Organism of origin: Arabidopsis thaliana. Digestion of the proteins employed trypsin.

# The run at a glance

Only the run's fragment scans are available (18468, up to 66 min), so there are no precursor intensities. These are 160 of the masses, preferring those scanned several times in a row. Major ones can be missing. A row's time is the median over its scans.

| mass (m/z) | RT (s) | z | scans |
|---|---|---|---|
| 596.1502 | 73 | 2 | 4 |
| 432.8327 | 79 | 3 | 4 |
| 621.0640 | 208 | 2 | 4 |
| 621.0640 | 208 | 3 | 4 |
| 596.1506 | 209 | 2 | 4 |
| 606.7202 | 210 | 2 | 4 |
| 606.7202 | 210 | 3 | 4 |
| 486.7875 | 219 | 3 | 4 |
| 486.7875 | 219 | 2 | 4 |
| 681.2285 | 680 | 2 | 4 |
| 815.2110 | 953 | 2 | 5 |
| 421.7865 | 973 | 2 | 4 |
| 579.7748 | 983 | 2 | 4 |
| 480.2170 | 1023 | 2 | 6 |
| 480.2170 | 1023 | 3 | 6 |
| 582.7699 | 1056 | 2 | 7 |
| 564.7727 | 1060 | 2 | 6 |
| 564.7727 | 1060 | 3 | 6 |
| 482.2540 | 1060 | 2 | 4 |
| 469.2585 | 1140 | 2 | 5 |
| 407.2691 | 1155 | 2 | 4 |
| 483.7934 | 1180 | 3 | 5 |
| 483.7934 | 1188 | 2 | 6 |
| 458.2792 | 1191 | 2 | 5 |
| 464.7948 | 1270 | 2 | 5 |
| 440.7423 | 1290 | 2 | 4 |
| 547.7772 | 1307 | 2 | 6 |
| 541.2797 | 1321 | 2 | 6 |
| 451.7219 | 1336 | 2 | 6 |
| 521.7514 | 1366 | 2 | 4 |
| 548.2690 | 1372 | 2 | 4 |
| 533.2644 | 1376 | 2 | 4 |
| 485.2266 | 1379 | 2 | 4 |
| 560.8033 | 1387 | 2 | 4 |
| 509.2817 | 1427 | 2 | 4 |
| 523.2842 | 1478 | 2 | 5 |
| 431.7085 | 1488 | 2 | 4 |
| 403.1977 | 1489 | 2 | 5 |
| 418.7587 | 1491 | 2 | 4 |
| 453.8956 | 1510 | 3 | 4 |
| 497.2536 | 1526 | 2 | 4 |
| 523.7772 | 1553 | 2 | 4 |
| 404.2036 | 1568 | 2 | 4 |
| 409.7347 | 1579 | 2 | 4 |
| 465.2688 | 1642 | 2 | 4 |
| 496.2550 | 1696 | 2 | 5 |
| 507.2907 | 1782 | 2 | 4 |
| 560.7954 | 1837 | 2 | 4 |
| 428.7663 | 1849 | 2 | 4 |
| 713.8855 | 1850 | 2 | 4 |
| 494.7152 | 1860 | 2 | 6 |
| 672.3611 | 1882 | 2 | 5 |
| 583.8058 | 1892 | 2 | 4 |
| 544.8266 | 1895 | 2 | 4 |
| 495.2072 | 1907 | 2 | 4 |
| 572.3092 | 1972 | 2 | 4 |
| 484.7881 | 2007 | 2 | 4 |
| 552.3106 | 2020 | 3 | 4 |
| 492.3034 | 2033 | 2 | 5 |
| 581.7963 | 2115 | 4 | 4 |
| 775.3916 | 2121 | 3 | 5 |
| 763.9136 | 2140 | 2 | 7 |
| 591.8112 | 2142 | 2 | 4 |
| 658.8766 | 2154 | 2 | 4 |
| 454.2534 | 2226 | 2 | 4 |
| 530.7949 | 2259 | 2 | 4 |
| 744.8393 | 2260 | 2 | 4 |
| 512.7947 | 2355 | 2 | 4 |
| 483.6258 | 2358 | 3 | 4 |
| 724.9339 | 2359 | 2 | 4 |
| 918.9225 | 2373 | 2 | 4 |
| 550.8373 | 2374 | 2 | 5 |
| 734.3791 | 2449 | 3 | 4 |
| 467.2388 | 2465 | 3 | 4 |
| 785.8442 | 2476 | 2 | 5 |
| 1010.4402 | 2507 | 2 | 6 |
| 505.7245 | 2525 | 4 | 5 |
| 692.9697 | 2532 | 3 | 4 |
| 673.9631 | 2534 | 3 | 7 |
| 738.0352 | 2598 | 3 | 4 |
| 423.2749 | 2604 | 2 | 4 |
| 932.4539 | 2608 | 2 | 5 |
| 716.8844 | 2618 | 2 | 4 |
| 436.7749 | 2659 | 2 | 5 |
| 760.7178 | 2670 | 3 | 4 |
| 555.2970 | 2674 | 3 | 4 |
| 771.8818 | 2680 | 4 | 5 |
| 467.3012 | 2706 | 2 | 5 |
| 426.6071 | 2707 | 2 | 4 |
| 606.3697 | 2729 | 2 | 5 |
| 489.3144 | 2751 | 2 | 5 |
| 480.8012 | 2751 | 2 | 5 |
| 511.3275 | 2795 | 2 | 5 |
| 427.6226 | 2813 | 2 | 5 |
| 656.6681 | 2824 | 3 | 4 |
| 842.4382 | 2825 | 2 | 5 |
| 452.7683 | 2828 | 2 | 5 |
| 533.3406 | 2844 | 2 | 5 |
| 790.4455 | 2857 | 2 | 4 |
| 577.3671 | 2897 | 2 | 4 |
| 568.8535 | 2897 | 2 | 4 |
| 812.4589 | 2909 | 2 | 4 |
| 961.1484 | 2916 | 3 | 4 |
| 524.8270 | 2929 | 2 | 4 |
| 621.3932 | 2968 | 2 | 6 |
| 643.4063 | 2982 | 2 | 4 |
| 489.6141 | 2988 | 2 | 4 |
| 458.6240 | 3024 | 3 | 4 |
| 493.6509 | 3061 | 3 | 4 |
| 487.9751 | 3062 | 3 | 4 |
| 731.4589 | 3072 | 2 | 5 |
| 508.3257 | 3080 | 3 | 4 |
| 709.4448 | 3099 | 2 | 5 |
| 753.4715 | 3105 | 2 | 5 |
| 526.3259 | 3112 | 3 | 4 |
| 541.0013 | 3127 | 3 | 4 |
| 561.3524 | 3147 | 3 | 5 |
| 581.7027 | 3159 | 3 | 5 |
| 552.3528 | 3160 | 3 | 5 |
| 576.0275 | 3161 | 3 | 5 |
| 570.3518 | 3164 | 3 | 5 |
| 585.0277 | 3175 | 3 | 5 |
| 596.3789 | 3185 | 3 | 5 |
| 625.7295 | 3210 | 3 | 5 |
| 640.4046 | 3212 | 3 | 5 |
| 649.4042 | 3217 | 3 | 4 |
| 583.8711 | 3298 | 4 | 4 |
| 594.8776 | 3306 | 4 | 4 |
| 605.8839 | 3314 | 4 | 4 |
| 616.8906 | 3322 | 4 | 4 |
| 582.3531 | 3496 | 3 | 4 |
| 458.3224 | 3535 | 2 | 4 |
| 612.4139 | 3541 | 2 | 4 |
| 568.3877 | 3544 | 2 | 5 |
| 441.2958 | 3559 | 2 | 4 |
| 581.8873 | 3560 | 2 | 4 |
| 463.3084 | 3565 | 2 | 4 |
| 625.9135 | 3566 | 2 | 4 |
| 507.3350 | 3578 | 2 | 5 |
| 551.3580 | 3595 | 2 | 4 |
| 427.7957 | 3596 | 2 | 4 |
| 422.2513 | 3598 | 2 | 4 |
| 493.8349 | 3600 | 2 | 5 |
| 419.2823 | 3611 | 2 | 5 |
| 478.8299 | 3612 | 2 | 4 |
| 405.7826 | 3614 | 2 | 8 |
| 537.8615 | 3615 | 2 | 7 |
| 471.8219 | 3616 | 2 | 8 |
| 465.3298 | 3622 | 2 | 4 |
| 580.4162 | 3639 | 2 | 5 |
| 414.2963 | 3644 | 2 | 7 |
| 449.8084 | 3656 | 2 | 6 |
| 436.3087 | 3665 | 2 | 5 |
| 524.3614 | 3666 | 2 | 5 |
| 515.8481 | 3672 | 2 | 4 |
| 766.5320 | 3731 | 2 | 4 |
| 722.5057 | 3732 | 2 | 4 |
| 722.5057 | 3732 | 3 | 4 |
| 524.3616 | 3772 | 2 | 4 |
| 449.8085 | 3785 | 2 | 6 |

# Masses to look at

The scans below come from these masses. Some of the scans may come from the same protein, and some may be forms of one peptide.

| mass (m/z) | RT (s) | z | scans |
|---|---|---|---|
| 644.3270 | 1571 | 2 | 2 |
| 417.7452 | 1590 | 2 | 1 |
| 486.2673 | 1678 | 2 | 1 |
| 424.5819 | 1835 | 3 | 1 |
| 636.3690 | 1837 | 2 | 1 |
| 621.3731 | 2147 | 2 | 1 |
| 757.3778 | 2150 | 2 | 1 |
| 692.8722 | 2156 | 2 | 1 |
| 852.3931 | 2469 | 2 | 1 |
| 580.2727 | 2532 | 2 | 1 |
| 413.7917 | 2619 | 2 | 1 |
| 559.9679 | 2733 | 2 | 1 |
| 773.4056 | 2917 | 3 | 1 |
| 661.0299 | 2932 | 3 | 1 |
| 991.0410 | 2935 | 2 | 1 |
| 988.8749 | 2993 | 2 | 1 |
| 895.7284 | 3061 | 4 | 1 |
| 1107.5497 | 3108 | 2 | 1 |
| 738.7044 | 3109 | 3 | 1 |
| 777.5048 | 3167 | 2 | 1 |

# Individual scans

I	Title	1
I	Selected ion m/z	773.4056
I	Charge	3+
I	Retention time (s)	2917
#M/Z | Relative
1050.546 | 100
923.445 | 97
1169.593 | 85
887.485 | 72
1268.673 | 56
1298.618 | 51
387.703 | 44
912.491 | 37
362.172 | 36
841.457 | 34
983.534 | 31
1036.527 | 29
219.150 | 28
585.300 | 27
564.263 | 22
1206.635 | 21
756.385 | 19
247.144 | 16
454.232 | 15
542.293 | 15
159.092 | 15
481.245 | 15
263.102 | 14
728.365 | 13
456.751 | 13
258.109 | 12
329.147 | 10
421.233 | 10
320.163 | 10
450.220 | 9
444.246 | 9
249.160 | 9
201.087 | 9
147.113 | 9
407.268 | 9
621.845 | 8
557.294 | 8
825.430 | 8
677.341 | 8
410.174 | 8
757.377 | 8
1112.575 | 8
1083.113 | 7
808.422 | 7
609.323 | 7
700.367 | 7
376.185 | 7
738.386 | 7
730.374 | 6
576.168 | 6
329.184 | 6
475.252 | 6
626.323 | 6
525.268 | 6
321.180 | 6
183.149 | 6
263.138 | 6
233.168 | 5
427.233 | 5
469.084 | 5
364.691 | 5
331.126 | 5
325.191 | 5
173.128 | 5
Putative IDs: {"KADNIWLAAEGVYLPLNESSK": "99%"}
Source protein: Stromal cell-derived factor 2-like protein (SDF2, Q93ZE8)
Peak labels: 1050.546 (y9+), 1169.593 (b11+), 887.485 (y8+), 1268.673 (b12+), 387.703 (y7++), 912.491 (b8+), 841.457 (b7+), 983.534 (b9+), 585.300 (b11++), 564.263 (y5+), 1206.635 (y11+), 756.385 (y7-H2O+), 454.232 (internal PLNE), 542.293 (b5+), 159.092 (immonium W), 456.751 (b8++), 258.109 (internal AEG), 329.147 (internal AAEG), 421.233 (b7++), 320.163 (internal GVY), 450.220 (y4+), 444.246 (y8++), 201.087 (internal AE), 147.113 (y1+), 677.341 (y6+), 757.377 (y7-NH3+), 1112.575 (b10+), 730.374 (y14-H2O++), 626.323 (b12-NH3++), 525.268 (b5-NH3+), 321.180 (y3+), 263.138 (b5-NH3++), 364.691 (b6++), 331.126 (internal NES)

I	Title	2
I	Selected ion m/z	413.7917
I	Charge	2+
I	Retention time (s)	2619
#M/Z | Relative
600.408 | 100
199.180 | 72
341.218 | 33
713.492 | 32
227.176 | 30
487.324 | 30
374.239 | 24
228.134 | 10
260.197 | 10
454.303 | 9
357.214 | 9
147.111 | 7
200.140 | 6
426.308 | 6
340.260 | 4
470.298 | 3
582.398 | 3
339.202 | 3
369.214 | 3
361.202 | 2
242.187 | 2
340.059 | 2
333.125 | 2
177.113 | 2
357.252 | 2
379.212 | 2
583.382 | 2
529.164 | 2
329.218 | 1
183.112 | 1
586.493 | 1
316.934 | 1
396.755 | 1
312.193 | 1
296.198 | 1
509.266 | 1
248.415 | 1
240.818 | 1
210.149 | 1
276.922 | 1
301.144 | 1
Putative IDs: {"LLLLNLK": "95%"}
Source protein: Histone H1.1 (At1g06760, P26568) (or a close relative)
Peak labels: 600.408 (y5+), 199.180 (a2+), 341.218 (internal LLN), 713.492 (y6+), 227.176 (b2+), 487.324 (y4+), 374.239 (y3+), 228.134 (internal LN), 260.197 (y2+), 454.303 (internal LLLN), 357.214 (y3-NH3+), 147.111 (y1+), 200.140 (internal LN-CO), 340.260 (b3+), 470.298 (y4-NH3+), 242.187 (y2-H2O+), 357.252 (y6++), 583.382 (y5-NH3+)

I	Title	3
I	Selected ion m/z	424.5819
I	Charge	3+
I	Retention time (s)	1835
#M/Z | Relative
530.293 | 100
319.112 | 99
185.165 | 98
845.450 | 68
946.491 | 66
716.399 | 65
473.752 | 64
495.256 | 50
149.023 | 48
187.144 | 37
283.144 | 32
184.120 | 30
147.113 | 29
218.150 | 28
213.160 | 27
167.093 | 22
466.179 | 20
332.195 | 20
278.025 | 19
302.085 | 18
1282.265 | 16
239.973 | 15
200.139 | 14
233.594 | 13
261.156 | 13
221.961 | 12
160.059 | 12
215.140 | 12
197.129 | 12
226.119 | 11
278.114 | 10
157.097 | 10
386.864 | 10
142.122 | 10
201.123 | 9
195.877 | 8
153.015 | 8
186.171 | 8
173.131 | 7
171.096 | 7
Putative IDs: {"LVLTEGERLNK": "99%"}
Source protein: hypothetical protein (At2g01640, A0A178VZL7)
Peak labels: 530.293 (y9++), 185.165 (a2+), 845.450 (y7+), 946.491 (y8+), 716.399 (y6+), 473.752 (y8++), 187.144 (internal LT-CO), 147.113 (y1+), 213.160 (b2+), 261.156 (y2+), 215.140 (internal LT), 197.129 (internal LT-H2O), 186.171 (a2+ 13C)

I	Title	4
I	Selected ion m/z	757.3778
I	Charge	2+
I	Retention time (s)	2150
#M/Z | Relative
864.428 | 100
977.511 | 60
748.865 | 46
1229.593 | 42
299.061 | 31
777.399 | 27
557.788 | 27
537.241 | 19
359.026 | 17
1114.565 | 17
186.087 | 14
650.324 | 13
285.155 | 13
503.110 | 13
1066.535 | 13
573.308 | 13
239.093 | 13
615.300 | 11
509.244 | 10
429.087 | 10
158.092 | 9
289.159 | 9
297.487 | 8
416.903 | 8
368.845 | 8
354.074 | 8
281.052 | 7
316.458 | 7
Putative IDs: {"NAVDHLSGFNVANR": "99%"}
Source protein: Splicing factor 3B subunit 6-like protein (At5g12190, Q9FMP4)
Peak labels: 864.428 (y8+), 977.511 (y9+), 748.865 (precursor-NH3++), 1229.593 (y11+), 777.399 (y7+), 557.788 (y10++), 537.241 (b5+), 1114.565 (y10+), 186.087 (b2+), 650.324 (b6+), 285.155 (b3+), 573.308 (y5+), 615.300 (y11++), 509.244 (a5+), 158.092 (a2+), 289.159 (y2+)

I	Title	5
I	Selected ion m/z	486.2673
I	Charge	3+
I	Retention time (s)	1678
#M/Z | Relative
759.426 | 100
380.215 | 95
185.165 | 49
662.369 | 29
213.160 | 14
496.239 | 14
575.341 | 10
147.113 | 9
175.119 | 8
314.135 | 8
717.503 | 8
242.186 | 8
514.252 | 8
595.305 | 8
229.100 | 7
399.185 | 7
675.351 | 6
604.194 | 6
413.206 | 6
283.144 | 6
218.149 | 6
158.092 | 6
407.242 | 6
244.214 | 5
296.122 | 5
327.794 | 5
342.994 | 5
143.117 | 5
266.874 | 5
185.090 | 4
Putative IDs: {"SPRRNSPRPFSR": "25%", "something else": "75%"}
Source protein: Uncharacterized protein (AN1_LOCUS7680, A0A654ETZ7), if the peptide is right
Peak labels: 759.426 (y6+), 380.215 (y6++), 662.369 (y5+), 175.119 (y1+), 158.092 (y1-NH3+), 185.090 (b2+)

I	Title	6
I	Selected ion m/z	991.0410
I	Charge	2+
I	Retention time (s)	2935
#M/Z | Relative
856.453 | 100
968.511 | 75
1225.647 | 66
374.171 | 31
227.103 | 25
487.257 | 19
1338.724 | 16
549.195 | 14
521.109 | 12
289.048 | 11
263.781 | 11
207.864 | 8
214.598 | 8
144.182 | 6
Putative IDs: {"VGIPEFLSGIGGGVETHIAK": "60%", "something else": "40%"}
Source protein: At5g26800 (At5g26800, Q6IDB8), if the peptide is right
Peak labels: 856.453 (y17++), 968.511 (y10+), 1225.647 (y13+), 374.171 (internal PEF), 227.103 (internal PE), 487.257 (internal IPEF), 1338.724 (y14+)

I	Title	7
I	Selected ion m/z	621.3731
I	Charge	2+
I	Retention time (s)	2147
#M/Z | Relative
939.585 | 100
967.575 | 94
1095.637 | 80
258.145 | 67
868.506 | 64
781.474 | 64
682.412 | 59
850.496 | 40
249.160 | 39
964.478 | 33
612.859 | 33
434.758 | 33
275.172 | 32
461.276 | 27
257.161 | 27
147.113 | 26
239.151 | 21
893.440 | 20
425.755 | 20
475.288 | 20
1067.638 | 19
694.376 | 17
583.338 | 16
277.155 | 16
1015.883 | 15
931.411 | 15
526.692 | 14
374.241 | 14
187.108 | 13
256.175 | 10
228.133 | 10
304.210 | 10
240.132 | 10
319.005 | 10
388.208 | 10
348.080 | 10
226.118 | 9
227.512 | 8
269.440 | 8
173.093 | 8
Putative IDs: {"VRVPMVVSVQK": "99%"}
Source protein: At5g02050 (At5g02050, Q9LZM6)
Peak labels: 939.585 (a9+), 967.575 (b9+), 1095.637 (b10+), 258.145 (y2-NH3+), 868.506 (b8+), 781.474 (b7+), 682.412 (b6+), 850.496 (b8-H2O+), 612.859 (precursor-NH3++), 434.758 (b8++), 275.172 (y2+), 461.276 (y4+), 257.161 (y2-H2O+), 147.113 (y1+), 239.151 (b2-NH3+), 425.755 (b8-H2O++), 475.288 (b9-H2O++), 1067.638 (a10+), 583.338 (b5+), 374.241 (y3+), 187.108 (internal VS), 256.175 (b2+), 228.133 (internal VQ)

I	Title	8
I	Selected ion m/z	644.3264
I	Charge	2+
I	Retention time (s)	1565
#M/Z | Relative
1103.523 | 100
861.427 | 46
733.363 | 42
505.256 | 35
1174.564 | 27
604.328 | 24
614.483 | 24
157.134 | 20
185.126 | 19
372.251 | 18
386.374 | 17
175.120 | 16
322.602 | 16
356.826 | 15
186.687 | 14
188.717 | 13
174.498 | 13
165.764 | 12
Putative IDs: {"IAGGQQEVC[Carbamidomethyl]GIR": "99%"}
Source protein: Stromal cell-derived factor 2-like protein (SDF2, Q93ZE8)
Peak labels: 1103.523 (y10+), 861.427 (y7+), 733.363 (y6+), 505.256 (y4+), 1174.564 (y11+), 604.328 (y5+), 157.134 (a2+), 185.126 (b2+), 175.120 (y1+)

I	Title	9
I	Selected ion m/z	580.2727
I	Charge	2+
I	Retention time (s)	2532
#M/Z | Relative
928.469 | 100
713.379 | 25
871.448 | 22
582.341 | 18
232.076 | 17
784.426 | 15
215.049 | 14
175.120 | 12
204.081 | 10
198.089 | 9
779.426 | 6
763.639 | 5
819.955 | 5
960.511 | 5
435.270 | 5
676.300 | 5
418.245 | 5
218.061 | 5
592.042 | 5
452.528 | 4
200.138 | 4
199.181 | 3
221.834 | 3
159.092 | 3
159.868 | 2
Putative IDs: {"AC[Carbamidomethyl]GSAMFFIR": "99%"}
Source protein: Ribosomal protein L1p/L10e family (T20N10_10, Q9LXT5)
Peak labels: 928.469 (y8+), 713.379 (y5+), 871.448 (y7+), 582.341 (y4+), 232.076 (b2+), 784.426 (y6+), 175.120 (y1+), 204.081 (a2+), 435.270 (y3+), 418.245 (y3-NH3+), 218.061 (internal C[Carbamidomethyl]G)

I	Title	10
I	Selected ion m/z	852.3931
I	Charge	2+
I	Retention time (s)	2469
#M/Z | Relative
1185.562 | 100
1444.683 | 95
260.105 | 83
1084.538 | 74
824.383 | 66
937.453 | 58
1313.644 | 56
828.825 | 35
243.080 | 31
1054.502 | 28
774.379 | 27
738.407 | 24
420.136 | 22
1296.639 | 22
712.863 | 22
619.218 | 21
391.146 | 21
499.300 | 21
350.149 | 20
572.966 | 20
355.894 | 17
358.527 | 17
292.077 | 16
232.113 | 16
Putative IDs: {"VC[Carbamidomethyl]MQTFIC[Carbamidomethyl]TTSEVK": "90%"}
Source protein: Uncharacterized protein At2g23090 (At2g23090, O64818)
Peak labels: 1185.562 (y10+), 1444.683 (y12+), 260.105 (b2+), 1084.538 (y9+), 824.383 (y7+), 937.453 (y8+), 1313.644 (y11+), 420.136 (internal C[Carbamidomethyl]MQ), 391.146 (b3+), 292.077 (internal C[Carbamidomethyl]M), 232.113 (a2+)

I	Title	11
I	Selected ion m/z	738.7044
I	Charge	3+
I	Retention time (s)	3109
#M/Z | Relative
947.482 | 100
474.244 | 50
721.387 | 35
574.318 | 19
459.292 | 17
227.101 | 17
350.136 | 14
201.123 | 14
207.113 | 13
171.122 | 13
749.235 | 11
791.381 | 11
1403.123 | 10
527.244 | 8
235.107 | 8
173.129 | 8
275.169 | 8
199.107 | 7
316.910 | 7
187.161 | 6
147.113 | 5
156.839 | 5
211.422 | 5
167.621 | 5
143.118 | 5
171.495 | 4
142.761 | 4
Putative IDs: {"AYDLTNLSEFLPEFN[Deamidated]ALQK": "99%"}
Source protein: hypothetical protein (At2g01640, A0A178VZL7)
Peak labels: 947.482 (y8+), 474.244 (y8++), 721.387 (y6+), 574.318 (y5+), 459.292 (y4+), 227.101 (internal PE), 350.136 (b3+), 201.123 (internal LS), 207.113 (a2+), 235.107 (b2+), 173.129 (internal LS-CO), 275.169 (y2+), 199.107 (internal PE-CO), 147.113 (y1+)

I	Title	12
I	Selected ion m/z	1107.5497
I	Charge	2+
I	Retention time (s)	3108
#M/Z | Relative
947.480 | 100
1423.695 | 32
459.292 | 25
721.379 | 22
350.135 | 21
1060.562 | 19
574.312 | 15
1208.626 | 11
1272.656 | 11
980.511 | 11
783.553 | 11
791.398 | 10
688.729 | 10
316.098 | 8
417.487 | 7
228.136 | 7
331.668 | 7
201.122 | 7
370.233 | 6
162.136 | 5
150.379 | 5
Same neutral mass as scan 11, at another charge and at about the same time. The peaks in common include that scan's b3+, y4+, y5+, y6+ and y8+.
Putative IDs: {"AYDLTNLSEFLPEFN[Deamidated]ALQK": "90%"}
Source protein: hypothetical protein (At2g01640, A0A178VZL7)
Peak labels: 947.480 (y8+), 1423.695 (y12+), 459.292 (y4+), 721.379 (y6+), 350.135 (b3+), 1060.562 (y9+), 574.312 (y5+), 791.398 (b7+), 201.122 (internal LS)

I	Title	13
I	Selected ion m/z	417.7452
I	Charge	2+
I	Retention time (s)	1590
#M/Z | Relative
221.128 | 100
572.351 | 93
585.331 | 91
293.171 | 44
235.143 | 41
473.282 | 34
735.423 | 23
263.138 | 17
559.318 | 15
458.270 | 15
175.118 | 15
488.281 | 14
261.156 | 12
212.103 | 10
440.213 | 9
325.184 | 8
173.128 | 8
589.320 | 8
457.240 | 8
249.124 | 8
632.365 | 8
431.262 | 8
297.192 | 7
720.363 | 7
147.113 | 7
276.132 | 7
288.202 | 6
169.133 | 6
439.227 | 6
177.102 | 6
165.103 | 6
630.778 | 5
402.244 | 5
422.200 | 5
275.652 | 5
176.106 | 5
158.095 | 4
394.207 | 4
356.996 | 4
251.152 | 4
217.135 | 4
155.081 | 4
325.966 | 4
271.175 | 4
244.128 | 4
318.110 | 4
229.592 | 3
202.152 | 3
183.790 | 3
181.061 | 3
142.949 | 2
Putative IDs: {"VYVANIR": "99%"}
Source protein: At1g69680/T6C23_12 (At1g69680, Q94C15)
Peak labels: 572.351 (y5+), 235.143 (a2+), 473.282 (y4+), 263.138 (b2+), 175.118 (y1+), 288.202 (y2+), 402.244 (y3+), 271.175 (y2-NH3+)

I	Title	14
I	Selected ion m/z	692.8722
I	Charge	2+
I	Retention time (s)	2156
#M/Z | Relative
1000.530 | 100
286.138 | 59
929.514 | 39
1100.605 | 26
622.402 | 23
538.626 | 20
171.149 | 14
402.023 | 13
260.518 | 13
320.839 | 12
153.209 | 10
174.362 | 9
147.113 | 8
Putative IDs: {"ADVVAC[Carbamidomethyl]FPHLKK": "90%"}
Source protein: Uncharacterized protein At2g23090 (At2g23090, O64818)
Peak labels: 1000.530 (y8+), 286.138 (b3+), 622.402 (y5+), 147.113 (y1+)

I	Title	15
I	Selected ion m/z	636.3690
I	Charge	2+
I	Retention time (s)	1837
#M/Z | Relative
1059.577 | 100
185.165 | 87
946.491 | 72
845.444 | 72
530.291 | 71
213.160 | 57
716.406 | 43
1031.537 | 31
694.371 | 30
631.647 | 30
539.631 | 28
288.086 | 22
The same neutral mass as scan 3, in a different charge state and at about the same time. The peaks in common include that scan's b2+, y6+, y7+, y8+ and y9++.
Putative IDs: {"LVLTEGERLNK": "90%"}
Source protein: hypothetical protein (At2g01640, A0A178VZL7)
Peak labels: 1059.577 (y9+), 185.165 (a2+), 946.491 (y8+), 845.444 (y7+), 530.291 (y9++), 213.160 (b2+), 716.406 (y6+)

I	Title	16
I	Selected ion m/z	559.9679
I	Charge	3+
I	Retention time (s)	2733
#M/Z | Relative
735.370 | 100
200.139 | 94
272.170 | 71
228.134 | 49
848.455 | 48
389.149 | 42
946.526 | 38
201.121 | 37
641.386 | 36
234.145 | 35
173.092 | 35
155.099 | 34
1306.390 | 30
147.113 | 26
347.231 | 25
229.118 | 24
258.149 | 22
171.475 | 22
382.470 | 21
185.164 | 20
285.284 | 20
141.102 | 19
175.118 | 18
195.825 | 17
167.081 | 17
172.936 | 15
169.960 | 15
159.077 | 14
Putative IDs: {"NISAVATTAIGEMAISK as its M+1 isotope": "90%"}
Source protein: At1g69680/T6C23_12 (At1g69680, Q94C15)
Peak labels: 735.370 (y7+), 200.139 (a2+), 228.134 (b2+), 848.455 (y8+), 389.149 (internal GEMA), 201.121 (y4-NH3++), 234.145 (y2+), 173.092 (internal AT), 147.113 (y1+), 347.231 (y3+), 159.077 (internal SA)

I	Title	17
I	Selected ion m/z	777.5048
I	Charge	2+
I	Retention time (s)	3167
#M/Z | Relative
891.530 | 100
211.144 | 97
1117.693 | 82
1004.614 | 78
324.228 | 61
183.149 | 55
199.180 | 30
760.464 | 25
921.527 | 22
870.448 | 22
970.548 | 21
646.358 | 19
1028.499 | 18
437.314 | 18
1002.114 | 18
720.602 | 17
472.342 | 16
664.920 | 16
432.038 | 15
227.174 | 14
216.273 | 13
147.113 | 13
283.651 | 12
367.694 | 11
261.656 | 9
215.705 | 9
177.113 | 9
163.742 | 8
Putative IDs: {"LIPLIIGAQYLIVK": "99%"}
Source protein: Translocase of chloroplast 33, chloroplastic (TOC33, O23680)
Peak labels: 891.530 (y8+), 211.144 (internal IP), 1117.693 (y10+), 1004.614 (y9+), 324.228 (b3+), 183.149 (internal IP-CO), 199.180 (a2+), 437.314 (b4+), 472.342 (y4+), 227.174 (b2+), 147.113 (y1+)

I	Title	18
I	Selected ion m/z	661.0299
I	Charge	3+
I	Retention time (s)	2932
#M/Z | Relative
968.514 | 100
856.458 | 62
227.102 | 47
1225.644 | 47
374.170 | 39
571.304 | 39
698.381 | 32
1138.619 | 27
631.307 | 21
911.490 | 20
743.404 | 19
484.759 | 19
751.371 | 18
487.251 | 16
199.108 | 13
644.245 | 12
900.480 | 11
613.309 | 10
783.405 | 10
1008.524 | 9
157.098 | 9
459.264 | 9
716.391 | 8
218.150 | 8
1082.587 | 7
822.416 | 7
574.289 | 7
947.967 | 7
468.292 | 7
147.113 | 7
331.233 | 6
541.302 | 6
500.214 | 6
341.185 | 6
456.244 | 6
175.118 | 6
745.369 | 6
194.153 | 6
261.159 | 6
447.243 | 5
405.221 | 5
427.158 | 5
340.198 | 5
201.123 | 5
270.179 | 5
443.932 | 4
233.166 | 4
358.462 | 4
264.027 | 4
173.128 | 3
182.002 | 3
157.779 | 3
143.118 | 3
Putative IDs: {"VGIPEFLSGIGGGVETHIAK": "99%"}
Source protein: At5g26800 (At5g26800, Q6IDB8)
Peak labels: 968.514 (y10+), 856.458 (y17++), 227.102 (internal PE), 1225.644 (y13+), 374.170 (internal PEF), 571.304 (y17+++), 698.381 (y6+), 1138.619 (y12+), 631.307 (internal PEFLSG), 911.490 (y9+), 743.404 (y15++), 484.759 (y10++), 487.251 (internal IPEF), 199.108 (internal PE-CO), 900.480 (b9+), 157.098 (b2+), 218.150 (y2+), 574.289 (internal PEFLS), 468.292 (y4+), 147.113 (y1+), 331.233 (y3+), 541.302 (y11++), 341.185 (y6-NH3++), 456.244 (y9++), 261.159 (internal FL), 447.243 (y9-H2O++), 201.123 (y2-NH3+), 270.179 (b3+), 233.166 (internal FL-CO)

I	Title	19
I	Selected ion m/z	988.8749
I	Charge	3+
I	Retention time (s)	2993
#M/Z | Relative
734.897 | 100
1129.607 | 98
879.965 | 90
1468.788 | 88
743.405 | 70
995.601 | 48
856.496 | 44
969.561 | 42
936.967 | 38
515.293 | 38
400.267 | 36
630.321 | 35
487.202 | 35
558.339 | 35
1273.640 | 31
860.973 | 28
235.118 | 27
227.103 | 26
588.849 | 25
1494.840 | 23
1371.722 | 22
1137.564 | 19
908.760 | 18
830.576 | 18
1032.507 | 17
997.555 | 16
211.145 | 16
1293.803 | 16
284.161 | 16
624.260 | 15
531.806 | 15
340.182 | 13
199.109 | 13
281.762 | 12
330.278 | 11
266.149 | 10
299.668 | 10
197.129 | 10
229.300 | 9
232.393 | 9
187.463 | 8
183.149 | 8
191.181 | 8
Putative IDs: {"IPLPHPLINPTVDSPEIC[Carbamidomethyl]LIIDDRPK as its M+2 isotope": "99%"}
Source protein: Ribosomal protein L1p/L10e family (T20N10_10, Q9LXT5)
Peak labels: 734.897 (y12++), 1129.607 (y9+), 1468.788 (y12+), 743.405 (y6+), 995.601 (b9+), 856.496 (y7+), 969.561 (y8+), 515.293 (y4+), 400.267 (y3+), 630.321 (y5+), 558.339 (b5+), 860.973 (b16++), 235.118 (internal PH), 227.103 (internal PE), 588.849 (b11-NH3++), 1494.840 (b14+), 1371.722 (y11+), 211.145 (b2+), 199.109 (internal PT), 183.149 (a2+)

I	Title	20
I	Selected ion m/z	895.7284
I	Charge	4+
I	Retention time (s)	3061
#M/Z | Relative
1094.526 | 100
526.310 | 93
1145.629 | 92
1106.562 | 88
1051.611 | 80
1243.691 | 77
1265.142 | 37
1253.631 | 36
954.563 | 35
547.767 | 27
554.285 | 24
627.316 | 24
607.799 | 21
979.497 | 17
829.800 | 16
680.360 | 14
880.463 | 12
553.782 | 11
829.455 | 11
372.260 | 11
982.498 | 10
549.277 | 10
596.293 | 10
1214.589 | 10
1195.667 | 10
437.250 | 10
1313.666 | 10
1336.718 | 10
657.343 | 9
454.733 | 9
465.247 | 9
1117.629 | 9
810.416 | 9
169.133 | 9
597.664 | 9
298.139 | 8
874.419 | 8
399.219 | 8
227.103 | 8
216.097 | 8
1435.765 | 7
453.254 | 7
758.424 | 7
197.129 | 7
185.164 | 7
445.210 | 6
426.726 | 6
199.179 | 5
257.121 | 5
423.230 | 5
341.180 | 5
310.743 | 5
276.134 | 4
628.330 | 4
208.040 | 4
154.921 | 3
Putative IDs: {"VLDHPAFQADPVGSIFQHLLSQQPPVEEKPKK": "90%"}
Source protein: hypothetical protein (At2g01640, A0A178VZL7)
Peak labels: 1094.526 (b10+), 526.310 (y9++), 1145.629 (y20++), 1051.611 (y9+), 1243.691 (y22++), 1265.142 (b23++), 954.563 (y8+), 547.767 (b10++), 979.497 (b9+), 680.360 (internal PPVEEK), 829.455 (y22+++), 372.260 (y3+), 596.293 (b11++), 437.250 (a4+), 1313.666 (b24++), 1336.718 (y24++), 454.733 (b8++), 465.247 (b4+), 169.133 (internal PV-CO), 216.097 (internal SQ), 197.129 (internal PV), 185.164 (a2+), 341.180 (internal PVGS), 276.134 (internal FQ)

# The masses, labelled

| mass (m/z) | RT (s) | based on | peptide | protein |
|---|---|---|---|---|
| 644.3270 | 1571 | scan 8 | IAGGQQEVC[Carbamidomethyl]GIR | SDF2 |
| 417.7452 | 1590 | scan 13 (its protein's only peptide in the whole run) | VYVANIR | At1g69680/T6C23_12 (Q94C15) (rests on one peptide) |
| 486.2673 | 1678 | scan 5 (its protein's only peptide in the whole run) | SPRRNSPRPFSR (only a guess) | Uncharacterized protein (A0A654ETZ7), if the peptide is right (rests on one peptide) |
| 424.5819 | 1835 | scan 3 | LVLTEGERLNK | hypothetical protein (A0A178VZL7) |
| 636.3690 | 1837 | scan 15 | LVLTEGERLNK | hypothetical protein (A0A178VZL7) |
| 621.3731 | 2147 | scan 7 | VRVPMVVSVQK | At5g02050 (Q9LZM6) |
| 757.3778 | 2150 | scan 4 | NAVDHLSGFNVANR | At5g12190 |
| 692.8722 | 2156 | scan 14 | ADVVAC[Carbamidomethyl]FPHLKK | At2g23090 |
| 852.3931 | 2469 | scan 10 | VC[Carbamidomethyl]MQTFIC[Carbamidomethyl]TTSEVK | At2g23090 |
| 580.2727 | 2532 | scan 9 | AC[Carbamidomethyl]GSAMFFIR | Ribosomal protein L1p/L10e family (Q9LXT5) |
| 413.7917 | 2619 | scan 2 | LLLLNLK | At1g06760 (or a close relative) |
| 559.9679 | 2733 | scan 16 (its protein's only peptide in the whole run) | NISAVATTAIGEMAISK as its M+1 isotope | At1g69680/T6C23_12 (Q94C15) (rests on one peptide) |
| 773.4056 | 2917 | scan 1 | KADNIWLAAEGVYLPLNESSK | SDF2 |
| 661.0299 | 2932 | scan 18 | VGIPEFLSGIGGGVETHIAK | At5g26800 (Q6IDB8) |
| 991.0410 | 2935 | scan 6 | VGIPEFLSGIGGGVETHIAK (uncertain) | At5g26800 (Q6IDB8), if the peptide is right |
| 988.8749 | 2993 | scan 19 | IPLPHPLINPTVDSPEIC[Carbamidomethyl]LIIDDRPK as its M+2 isotope | Ribosomal protein L1p/L10e family (Q9LXT5) |
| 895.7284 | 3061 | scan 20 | VLDHPAFQADPVGSIFQHLLSQQPPVEEKPKK | hypothetical protein (A0A178VZL7) |
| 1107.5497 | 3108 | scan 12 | AYDLTNLSEFLPEFN[Deamidated]ALQK | hypothetical protein (A0A178VZL7) |
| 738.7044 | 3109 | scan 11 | AYDLTNLSEFLPEFN[Deamidated]ALQK | hypothetical protein (A0A178VZL7) |
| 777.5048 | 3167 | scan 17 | LIPLIIGAQYLIVK | TOC33 |

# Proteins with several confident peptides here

- Scans 1 and 8: 2 peptides of Stromal cell-derived factor 2-like protein (SDF2, Q93ZE8). These scans cover residues 184-195 and 198-218 of its 218 residues.
- Scans 3, 11, 12, 15 and 20: 3 peptides of hypothetical protein (At2g01640, A0A178VZL7). These scans cover residues 56-74 and 92-134 of its 156 residues.
- Scans 9 and 19: 2 peptides of Ribosomal protein L1p/L10e family (T20N10_10, Q9LXT5). These scans cover residues 78-103 and 193-202 of its 446 residues.
- Scans 10 and 14: 2 peptides of Uncharacterized protein At2g23090 (At2g23090, O64818). These scans cover residues 42-55 and 67-78 of its 78 residues.
- Scans 13 and 16: 2 peptides of At1g69680/T6C23_12 (At1g69680, Q94C15). These scans cover residues 100-116 and 129-135 of its 202 residues.